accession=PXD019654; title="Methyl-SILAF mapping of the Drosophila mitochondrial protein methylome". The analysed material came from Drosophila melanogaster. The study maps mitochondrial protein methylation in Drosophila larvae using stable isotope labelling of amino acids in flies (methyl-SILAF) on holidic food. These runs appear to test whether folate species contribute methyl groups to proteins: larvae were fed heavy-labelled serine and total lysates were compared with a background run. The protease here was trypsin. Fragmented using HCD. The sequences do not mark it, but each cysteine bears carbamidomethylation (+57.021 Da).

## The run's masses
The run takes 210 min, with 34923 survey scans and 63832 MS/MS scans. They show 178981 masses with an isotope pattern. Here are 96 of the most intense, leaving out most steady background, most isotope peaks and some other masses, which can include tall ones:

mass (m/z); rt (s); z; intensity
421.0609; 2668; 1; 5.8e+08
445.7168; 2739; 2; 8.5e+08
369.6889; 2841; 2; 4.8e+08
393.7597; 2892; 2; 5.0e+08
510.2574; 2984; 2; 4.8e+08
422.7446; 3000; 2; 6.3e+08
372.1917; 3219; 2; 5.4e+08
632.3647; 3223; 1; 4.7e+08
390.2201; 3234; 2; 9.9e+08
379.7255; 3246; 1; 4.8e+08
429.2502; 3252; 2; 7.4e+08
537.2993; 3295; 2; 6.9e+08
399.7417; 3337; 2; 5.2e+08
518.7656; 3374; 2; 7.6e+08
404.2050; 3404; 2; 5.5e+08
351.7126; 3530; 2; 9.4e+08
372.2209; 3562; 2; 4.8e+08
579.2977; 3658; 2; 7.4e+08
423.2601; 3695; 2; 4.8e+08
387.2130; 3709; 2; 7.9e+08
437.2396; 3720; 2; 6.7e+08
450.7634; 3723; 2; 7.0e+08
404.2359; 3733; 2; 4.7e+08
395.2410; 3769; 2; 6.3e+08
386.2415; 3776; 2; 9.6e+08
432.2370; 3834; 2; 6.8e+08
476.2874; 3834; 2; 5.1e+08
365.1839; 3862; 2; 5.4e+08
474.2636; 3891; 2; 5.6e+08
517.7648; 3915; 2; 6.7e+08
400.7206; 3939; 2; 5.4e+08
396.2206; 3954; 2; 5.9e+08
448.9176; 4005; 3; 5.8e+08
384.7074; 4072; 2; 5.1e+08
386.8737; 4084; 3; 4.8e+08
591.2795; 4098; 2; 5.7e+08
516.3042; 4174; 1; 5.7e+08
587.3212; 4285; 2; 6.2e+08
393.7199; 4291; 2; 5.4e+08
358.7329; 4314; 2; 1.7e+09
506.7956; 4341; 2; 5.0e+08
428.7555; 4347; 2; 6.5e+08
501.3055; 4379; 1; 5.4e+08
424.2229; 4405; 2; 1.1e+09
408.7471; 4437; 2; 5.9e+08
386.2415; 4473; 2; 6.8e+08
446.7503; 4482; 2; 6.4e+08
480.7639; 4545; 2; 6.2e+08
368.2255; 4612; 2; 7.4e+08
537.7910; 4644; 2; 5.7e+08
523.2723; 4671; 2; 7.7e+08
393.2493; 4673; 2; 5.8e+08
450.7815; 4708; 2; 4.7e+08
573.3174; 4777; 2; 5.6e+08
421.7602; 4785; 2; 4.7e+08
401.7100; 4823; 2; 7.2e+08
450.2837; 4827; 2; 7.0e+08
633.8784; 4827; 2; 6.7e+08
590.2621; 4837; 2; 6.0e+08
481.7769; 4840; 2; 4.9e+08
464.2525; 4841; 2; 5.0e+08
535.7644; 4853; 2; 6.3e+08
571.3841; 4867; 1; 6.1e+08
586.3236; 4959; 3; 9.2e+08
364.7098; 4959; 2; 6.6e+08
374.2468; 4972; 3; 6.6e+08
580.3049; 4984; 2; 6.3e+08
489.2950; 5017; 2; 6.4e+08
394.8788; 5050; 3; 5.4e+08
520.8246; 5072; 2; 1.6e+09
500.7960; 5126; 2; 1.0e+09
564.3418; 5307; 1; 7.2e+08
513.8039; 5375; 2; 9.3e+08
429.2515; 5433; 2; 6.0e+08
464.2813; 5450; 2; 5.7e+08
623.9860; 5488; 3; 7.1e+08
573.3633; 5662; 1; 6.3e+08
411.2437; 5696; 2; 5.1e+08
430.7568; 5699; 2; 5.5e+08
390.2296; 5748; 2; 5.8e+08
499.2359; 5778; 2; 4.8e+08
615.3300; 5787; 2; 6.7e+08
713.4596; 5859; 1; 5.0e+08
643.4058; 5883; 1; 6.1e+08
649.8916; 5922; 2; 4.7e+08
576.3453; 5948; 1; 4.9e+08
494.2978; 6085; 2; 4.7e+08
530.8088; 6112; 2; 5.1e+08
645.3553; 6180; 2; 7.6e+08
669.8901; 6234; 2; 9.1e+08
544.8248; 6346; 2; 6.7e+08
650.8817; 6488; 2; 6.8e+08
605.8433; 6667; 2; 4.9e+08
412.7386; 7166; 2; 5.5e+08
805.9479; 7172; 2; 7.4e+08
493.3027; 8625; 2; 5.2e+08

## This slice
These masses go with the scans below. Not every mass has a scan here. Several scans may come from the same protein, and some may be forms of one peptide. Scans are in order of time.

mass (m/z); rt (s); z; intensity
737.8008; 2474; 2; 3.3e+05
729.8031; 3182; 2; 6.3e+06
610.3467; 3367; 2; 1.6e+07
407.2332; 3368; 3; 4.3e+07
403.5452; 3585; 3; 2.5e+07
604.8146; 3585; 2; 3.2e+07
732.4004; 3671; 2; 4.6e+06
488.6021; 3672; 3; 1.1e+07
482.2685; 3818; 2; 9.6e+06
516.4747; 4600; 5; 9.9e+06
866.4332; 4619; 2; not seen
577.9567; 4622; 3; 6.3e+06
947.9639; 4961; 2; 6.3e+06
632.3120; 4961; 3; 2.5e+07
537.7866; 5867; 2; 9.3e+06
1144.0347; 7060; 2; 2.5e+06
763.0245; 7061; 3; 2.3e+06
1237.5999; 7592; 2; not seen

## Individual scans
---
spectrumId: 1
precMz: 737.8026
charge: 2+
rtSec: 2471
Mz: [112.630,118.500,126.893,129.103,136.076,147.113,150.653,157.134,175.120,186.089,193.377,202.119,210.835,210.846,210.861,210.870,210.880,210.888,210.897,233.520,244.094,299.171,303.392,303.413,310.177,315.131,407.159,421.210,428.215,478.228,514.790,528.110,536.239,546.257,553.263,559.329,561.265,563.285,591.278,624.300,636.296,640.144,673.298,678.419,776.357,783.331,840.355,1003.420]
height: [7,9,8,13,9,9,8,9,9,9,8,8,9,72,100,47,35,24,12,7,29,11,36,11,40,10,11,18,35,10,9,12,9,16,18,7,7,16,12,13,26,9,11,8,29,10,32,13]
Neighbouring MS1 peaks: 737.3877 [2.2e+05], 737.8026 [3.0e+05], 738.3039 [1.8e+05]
Best match: ENNNYGM(+15.99)GTSSER
Confidence in the match: confident, 99%
Ions assigned:
136.076 imm Y
175.120 y1
244.094 b2
478.228 y4
561.265 y5-H2O
636.296 y6
776.357 y8-CH4SO
783.331 y7
840.355 y8
1003.420 y9

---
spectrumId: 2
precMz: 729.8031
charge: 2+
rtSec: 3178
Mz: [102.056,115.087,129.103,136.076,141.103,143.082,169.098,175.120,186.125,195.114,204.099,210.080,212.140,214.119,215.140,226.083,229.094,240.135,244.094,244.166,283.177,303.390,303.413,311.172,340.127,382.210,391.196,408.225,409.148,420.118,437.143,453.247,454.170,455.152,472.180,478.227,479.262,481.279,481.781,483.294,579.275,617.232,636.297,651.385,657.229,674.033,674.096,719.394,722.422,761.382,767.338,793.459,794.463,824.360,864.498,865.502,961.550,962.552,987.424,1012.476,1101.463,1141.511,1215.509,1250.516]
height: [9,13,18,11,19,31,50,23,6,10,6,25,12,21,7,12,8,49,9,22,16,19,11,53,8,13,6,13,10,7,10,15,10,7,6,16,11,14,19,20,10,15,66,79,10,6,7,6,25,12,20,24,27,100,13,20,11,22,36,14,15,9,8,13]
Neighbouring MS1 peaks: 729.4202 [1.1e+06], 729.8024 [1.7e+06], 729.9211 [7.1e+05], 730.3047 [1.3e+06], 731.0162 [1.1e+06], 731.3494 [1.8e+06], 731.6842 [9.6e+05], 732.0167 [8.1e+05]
Against scan 1, the neutral mass is about 16.00 Da lighter. Shared peaks include that scan's b2, y1, y4 and y6. Moved by the same mass: that scan's y7 to 767.338, y8 to 824.360, y9 to 987.424.
Best match: ENNNYGMGTSSER
Confidence in the match: confident, 99%
Ions assigned:
102.056 a1
136.076 imm Y
175.120 y1
226.083 b2-H2O
244.094 b2
340.127 b3-H2O
391.196 y3
454.170 b4-H2O
455.152 b4-NH3
472.180 b4
478.227 y4
579.275 y5
617.232 b5-H2O
636.297 y6
767.338 y7
824.360 y8
987.424 y9
1101.463 y10
1215.509 y11

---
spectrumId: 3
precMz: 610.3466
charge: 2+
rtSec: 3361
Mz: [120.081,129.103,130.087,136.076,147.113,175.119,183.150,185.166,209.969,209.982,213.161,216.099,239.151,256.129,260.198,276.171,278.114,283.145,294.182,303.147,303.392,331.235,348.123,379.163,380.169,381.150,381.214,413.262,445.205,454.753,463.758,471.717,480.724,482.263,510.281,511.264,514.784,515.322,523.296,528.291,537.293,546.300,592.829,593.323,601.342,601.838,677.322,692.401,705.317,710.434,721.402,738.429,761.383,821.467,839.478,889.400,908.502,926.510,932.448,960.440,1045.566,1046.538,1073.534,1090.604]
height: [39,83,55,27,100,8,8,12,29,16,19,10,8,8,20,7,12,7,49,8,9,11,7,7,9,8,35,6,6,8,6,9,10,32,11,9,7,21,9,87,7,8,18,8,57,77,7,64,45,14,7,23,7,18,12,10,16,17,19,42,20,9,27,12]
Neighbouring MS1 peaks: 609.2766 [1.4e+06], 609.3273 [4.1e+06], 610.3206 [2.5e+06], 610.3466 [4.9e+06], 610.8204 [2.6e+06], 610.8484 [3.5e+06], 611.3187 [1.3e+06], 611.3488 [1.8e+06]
Best match: QKRDPITSFK
Confidence in the match: confident, 99%
Ions assigned:
120.081 imm F
129.103 y1-H2O
130.087 y1-NH3
147.113 y1
239.151 b2-H2O
276.171 y2-H2O
294.182 y2
381.214 y3
413.262 b3
454.753 b8-H2O(2+)
463.758 b8(2+)
482.263 y4
510.281 b4-H2O
511.264 b4-NH3
528.291 b4
537.293 b9(2+)
601.342 p-H2O(2+)
601.838 p-NH3(2+)
692.401 y6
710.434 a6
721.402 b6-NH3
738.429 b6
821.467 b7-H2O
839.478 b7
908.502 b8-H2O
926.510 b8
Probably co-isolated: YRCPQPSALK (2+, m/z 610.32): y2 260.198, y3 331.235, y5 515.322, b5 705.317, b7 889.400, b8 960.440

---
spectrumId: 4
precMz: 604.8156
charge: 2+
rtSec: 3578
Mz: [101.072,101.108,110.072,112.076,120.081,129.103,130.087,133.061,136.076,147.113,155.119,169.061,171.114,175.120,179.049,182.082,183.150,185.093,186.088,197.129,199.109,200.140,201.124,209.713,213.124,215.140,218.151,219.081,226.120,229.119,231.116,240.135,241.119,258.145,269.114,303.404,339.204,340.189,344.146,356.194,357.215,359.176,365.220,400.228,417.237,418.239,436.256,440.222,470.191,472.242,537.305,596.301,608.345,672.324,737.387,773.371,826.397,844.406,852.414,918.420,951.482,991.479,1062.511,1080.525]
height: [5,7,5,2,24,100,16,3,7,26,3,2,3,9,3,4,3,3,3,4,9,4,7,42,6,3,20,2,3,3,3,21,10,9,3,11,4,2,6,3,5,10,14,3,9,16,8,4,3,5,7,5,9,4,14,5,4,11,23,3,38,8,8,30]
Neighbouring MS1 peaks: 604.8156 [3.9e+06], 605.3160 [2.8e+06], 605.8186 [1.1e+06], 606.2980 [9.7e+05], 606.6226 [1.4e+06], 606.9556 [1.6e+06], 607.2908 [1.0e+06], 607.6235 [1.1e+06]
Best match: KEVDEATAFAK
Confidence in the match: confident, 99%
Ions assigned:
101.108 a1
120.081 imm F
129.103 y1-H2O
130.087 y1-NH3
147.113 y1
200.140 y2-H2O
201.124 y2-NH3
218.151 y2
229.119 internal-EV
240.135 b2-H2O
241.119 b2-NH3
258.145 b2
339.204 b3-H2O
340.189 b3-NH3
344.146 internal-EVD
357.215 b3
365.220 y3
436.256 y4
472.242 b4
537.305 y5
596.301 p-NH3(2+)
608.345 y6
672.324 b6
737.387 y7
773.371 b7
826.397 b8-H2O
844.406 b8
852.414 y8
951.482 y9
991.479 b9
1062.511 b10
1080.525 y10

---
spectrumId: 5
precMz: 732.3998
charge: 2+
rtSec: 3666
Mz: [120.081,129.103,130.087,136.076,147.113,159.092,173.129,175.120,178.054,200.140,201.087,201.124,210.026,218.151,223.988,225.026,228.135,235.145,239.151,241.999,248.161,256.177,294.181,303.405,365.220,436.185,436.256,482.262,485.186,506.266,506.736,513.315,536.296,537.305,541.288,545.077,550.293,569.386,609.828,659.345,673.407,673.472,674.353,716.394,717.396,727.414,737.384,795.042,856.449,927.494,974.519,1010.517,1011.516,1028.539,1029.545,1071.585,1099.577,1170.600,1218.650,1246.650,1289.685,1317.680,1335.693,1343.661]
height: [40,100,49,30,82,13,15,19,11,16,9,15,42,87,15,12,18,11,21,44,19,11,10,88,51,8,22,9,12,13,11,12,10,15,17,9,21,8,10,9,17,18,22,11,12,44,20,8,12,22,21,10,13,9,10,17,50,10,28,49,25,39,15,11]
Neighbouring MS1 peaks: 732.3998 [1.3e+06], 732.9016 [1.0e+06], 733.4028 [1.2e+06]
Compared with scan 4, the neutral mass is about 255.17 Da heavier. The peaks in common include scan 4's y1, y2, y3, y4, y5 and y7. Shifted by that mass: that scan's b2 to 513.315 (b4 here), b4 to 727.414 (b6 here), b6 to 927.494 (b8 here), b7 to 1028.539 (b9 here), b8 to 1099.577 (b10 here).
Best match: VRKEVDEATAFAK
Confidence in the match: confident, 99%
Ions assigned:
120.081 imm F
129.103 y1-H2O
130.087 y1-NH3
147.113 y1
200.140 y2-H2O
201.087 internal-EA
201.124 y2-NH3
218.151 y2
239.151 b2-NH3
256.177 b2
365.220 y3
436.256 y4
506.266 b9-NH3(2+)
513.315 b4
537.305 y5
541.288 b10-H2O(2+)
550.293 b10(2+)
659.345 b12(2+)
674.353 y12-NH3(2+)
727.414 b6
737.384 y7
856.449 b7
927.494 b8
1011.516 b9-NH3
1028.539 b9
1029.545 b9+i
1071.585 a10
1099.577 b10
1218.650 a11
1246.650 b11
1289.685 a12
1317.680 b12

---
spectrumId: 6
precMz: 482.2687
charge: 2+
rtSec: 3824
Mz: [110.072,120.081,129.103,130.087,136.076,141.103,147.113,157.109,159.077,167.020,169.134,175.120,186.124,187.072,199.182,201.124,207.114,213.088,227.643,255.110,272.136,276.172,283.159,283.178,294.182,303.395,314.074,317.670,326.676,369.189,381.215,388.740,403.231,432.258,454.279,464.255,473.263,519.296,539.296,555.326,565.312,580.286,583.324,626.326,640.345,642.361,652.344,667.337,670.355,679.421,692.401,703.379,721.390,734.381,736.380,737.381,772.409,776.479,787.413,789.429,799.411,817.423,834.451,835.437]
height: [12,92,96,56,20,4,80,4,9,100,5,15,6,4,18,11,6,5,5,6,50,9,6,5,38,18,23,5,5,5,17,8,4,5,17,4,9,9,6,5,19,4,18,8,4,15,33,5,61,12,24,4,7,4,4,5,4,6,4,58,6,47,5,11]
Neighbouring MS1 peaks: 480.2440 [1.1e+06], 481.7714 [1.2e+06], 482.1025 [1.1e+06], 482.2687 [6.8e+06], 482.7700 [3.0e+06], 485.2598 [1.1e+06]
Against scan 3, the neutral mass is about 256.16 Da lighter. Recurring here: that scan's y1, y2, y3 and y6. Moved by the same mass: scan 3's b4 to 272.136 (b2 here), b7 to 583.324 (b5 here), b8 to 670.355 (b6 here).
Best match: RDPITSFK
Confidence in the match: confident, 99%
Ions assigned:
120.081 imm F
129.103 y1-H2O
130.087 y1-NH3
147.113 y1
213.088 internal-DP
255.110 b2-NH3
272.136 b2
276.172 y2-H2O
283.159 b5-H2O(2+)
294.182 y2
326.676 b6-H2O(2+)
369.189 b3
381.215 y3
464.255 y4-H2O
473.263 p-H2O(2+)
555.326 a5
565.312 b5-H2O
583.324 b5
642.361 a6
652.344 b6-H2O
670.355 b6
692.401 y6
789.429 a7
799.411 b7-H2O
817.423 b7

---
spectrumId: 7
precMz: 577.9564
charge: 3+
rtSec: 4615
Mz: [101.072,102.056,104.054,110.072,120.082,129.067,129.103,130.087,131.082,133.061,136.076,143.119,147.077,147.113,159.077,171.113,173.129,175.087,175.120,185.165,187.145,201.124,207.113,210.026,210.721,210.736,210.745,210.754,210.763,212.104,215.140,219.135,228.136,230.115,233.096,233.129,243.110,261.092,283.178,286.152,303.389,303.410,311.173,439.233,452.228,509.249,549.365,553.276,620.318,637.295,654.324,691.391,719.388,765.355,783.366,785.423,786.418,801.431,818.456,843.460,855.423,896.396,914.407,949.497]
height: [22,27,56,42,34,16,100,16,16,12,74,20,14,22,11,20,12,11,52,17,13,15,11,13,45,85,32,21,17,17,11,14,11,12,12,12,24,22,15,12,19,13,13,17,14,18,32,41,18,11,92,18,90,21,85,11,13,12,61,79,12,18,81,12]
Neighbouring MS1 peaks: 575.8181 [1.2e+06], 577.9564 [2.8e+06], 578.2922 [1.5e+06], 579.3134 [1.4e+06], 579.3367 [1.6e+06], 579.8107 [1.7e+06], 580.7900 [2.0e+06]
Best match: VNTHGPLVMETNTYR
Confidence in the match: confident, 99%
Ions assigned:
102.056 imm E
104.054 imm M
110.072 imm H
136.076 imm Y
175.120 y1
233.096 internal-ME-CO
261.092 internal-ME
439.233 y3
452.228 b4
509.249 b5
553.276 y4
637.295 y5-NH3
654.324 y5
691.391 a7
719.388 b7
765.355 y6-H2O
783.366 y6
801.431 b8-NH3
818.456 b8
896.396 y7-H2O
914.407 y7
949.497 b9

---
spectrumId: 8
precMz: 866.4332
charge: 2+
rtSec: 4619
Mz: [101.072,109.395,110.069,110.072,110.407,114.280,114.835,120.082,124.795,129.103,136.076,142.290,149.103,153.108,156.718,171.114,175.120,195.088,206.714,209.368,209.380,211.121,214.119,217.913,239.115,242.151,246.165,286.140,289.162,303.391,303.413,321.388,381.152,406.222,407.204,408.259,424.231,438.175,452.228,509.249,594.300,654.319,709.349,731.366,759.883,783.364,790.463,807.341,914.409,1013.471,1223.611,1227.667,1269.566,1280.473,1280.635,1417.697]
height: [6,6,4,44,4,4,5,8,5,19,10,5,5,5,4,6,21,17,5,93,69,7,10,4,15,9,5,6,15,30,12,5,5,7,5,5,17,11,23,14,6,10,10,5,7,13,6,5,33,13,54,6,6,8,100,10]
The same neutral mass as scan 7, at another charge and at about the same time. The peaks in common include scan 7's b4, b5, y1, y5, y6 and y7.
Best match: VNTHGPLVMETNTYR
Confidence in the match: confident, 99%
Ions assigned:
110.072 imm H
136.076 imm Y
175.120 y1
195.088 internal-HG
211.121 internal-TH-CO
214.119 b2
239.115 internal-TH
424.231 a4
452.228 b4
509.249 b5
654.319 y5
709.349 y12(2+)
759.883 y13(2+)
783.364 y6
914.409 y7
1013.471 y8
1223.611 y10
1280.635 y11
1417.697 y12

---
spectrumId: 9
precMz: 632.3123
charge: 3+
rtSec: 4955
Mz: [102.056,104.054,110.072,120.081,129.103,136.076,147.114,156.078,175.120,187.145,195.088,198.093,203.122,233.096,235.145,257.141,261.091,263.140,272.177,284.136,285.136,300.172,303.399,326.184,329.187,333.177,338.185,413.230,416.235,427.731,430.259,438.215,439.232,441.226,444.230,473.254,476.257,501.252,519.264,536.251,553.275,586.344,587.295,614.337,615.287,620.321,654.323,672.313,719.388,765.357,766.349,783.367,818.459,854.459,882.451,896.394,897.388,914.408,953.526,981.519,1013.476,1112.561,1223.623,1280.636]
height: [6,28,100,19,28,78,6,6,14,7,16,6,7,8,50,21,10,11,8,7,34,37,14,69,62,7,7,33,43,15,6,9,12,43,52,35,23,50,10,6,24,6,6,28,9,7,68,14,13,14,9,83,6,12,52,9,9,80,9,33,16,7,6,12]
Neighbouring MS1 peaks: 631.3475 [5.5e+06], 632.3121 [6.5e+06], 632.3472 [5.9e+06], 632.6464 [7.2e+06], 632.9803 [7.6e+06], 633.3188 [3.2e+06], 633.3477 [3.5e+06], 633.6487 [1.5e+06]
Against scan 8, the neutral mass is about 163.06 Da heavier. Shared peaks include that scan's y1, y5, y6, y7, y8, y10 and y11. Moved by the same mass: that scan's b4 to 615.287 (b5 here), b5 to 672.313 (b6 here).
Best match: YVNTHGPLVMETNTYR
Confidence in the match: confident, 99%
Ions assigned:
102.056 imm E
104.054 imm M
110.072 imm H
136.076 imm Y
175.120 y1
195.088 internal-HG
233.096 internal-ME-CO
235.145 a2
261.091 internal-ME
263.140 b2
338.185 y2
439.232 y3
536.251 y4-NH3
553.275 y4
587.295 a5
615.287 b5
654.323 y5
672.313 b6
765.357 y6-H2O
783.367 y6
854.459 a8
882.451 b8
896.394 y7-H2O
897.388 y7-NH3
914.408 y7
953.526 a9
981.519 b9
1013.476 y8
1112.561 b10
1223.623 y10
1280.636 y11

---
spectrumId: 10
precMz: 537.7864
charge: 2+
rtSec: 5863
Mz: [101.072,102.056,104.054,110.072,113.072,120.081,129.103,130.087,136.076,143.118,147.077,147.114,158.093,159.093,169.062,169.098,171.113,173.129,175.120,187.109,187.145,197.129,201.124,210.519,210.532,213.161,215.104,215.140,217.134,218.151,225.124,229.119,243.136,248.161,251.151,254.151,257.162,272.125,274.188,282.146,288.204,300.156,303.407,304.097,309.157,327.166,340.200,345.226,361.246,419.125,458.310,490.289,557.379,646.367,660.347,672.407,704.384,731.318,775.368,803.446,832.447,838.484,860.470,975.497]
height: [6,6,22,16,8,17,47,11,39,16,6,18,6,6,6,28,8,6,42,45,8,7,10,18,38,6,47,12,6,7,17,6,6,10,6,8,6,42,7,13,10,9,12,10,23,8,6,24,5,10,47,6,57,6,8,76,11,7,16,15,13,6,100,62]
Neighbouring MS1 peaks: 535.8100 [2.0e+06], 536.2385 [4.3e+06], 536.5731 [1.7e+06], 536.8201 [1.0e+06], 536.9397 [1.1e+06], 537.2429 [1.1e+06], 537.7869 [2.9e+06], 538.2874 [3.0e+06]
Best match: VDGMDVLAVR
Confidence in the match: confident, 99%
Ions assigned:
104.054 imm M
143.118 internal-AV-CO
158.093 y1-NH3
171.113 internal-AV
175.120 y1
187.109 a2
213.161 internal-VL
215.104 b2
257.162 y2-NH3
272.125 b3
274.188 y2
304.097 internal-DGM
345.226 y3
419.125 internal-DGMD
458.310 y4
557.379 y5
672.407 y6
803.446 y7
860.470 y8
975.497 y9

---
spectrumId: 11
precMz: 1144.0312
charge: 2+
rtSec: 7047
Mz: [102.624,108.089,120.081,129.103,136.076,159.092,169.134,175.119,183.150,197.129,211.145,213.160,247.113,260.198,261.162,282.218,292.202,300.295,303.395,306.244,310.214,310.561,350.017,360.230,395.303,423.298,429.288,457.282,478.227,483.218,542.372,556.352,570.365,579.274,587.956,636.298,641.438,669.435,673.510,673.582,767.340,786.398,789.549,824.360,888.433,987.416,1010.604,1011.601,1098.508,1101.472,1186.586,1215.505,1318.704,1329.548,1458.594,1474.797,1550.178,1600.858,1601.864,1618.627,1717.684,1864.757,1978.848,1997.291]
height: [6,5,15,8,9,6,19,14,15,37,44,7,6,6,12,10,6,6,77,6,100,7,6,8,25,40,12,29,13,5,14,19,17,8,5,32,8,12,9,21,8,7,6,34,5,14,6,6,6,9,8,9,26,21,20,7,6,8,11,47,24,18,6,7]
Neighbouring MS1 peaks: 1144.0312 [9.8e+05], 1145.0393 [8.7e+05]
Relative to scan 2, the neutral mass is about 828.46 Da heavier. The peaks in common include scan 2's y4, y5, y6, y7, y8, y9, y10 and y11.
Best match: LPVIFVCENNNYGMGTSSER
Confidence in the match: confident, 99%
Ions assigned:
120.081 imm F
136.076 imm Y
169.134 internal-PV-CO
175.119 y1
183.150 a2
197.129 internal-PV
211.145 b2
213.160 internal-VI
261.162 internal-IF
282.218 a3
292.202 b3-H2O
310.214 b3
360.230 internal-VIF
395.303 a4
423.298 b4
457.282 internal-PVIF
478.227 y4
542.372 a5
556.352 internal-PVIFV
570.365 b5
579.274 y5
636.298 y6
641.438 a6
669.435 b6
767.340 y7
824.360 y8
987.416 y9
1101.472 y10
1186.586 b10
1215.505 y11
1329.548 y12
1458.594 y13
1618.627 y14
1717.684 y15
1864.757 y16

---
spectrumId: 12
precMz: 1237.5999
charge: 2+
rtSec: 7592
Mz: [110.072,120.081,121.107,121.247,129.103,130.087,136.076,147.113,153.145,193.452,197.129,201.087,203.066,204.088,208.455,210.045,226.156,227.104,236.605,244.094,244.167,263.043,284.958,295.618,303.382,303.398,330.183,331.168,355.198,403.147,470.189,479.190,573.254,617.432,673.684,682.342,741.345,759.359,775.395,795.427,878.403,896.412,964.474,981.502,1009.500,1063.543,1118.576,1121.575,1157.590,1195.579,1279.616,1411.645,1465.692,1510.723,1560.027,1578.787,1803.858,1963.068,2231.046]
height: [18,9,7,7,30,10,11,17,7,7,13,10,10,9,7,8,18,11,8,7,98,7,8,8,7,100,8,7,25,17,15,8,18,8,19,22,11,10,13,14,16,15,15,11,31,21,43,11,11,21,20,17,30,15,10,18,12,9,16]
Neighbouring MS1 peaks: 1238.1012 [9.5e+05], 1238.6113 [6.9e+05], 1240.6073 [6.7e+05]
Best match: SDAELGVSHLWTDVYSNNLEPK
Confidence in the match: confident, 99%
Ions assigned:
110.072 imm H
129.103 y1-H2O
130.087 y1-NH3
136.076 imm Y
147.113 y1
201.087 internal-AE
203.066 b2
226.156 y2-H2O
227.104 internal-EP
244.167 y2
355.198 y3-H2O
403.147 b4
479.190 internal-YSNN
573.254 b6
741.345 b8-H2O
759.359 b8
878.403 b9-H2O
896.412 b9
964.474 y8
981.502 a10
1009.500 b10
1063.543 y9
1195.579 b11
1279.616 y11
1411.645 b13
1465.692 y12
1510.723 b14
1578.787 y13
2231.046 b20

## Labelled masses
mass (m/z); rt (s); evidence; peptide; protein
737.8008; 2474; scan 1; ENNNYGM(+15.99)GTSSER; Pdha1
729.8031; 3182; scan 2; ENNNYGMGTSSER; Pdha1
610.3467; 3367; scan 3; QKRDPITSFK; Pdha1
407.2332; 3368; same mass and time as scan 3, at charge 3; QKRDPITSFK; Pdha1
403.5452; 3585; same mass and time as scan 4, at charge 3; KEVDEATAFAK; Pdha1
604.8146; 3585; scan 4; KEVDEATAFAK; Pdha1
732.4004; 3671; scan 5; VRKEVDEATAFAK; Pdha1
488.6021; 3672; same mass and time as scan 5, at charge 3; VRKEVDEATAFAK; Pdha1
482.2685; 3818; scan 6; RDPITSFK; Pdha1
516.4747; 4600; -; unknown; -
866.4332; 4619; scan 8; VNTHGPLVMETNTYR; Pdha1
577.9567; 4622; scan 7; VNTHGPLVMETNTYR; Pdha1
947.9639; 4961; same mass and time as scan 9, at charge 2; YVNTHGPLVMETNTYR; Pdha1
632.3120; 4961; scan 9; YVNTHGPLVMETNTYR; Pdha1
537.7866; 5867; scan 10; VDGMDVLAVR; Pdha1
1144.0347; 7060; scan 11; LPVIFVCENNNYGMGTSSER; Pdha1
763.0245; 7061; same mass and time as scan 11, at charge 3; LPVIFVCENNNYGMGTSSER; Pdha1
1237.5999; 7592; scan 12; SDAELGVSHLWTDVYSNNLEPK; Pdha1

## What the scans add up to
- Scans 1, 2, 3, 4, 5, 6, 7, 8, 9, 10, 11 and 12: 10 peptides of Pyruvate dehydrogenase E1 component subunit alpha (Pdha1, Q7KVX1). These scans cover residues 264-283, 302-311, 320-335, 359-368 and 389-423 of its 443 residues.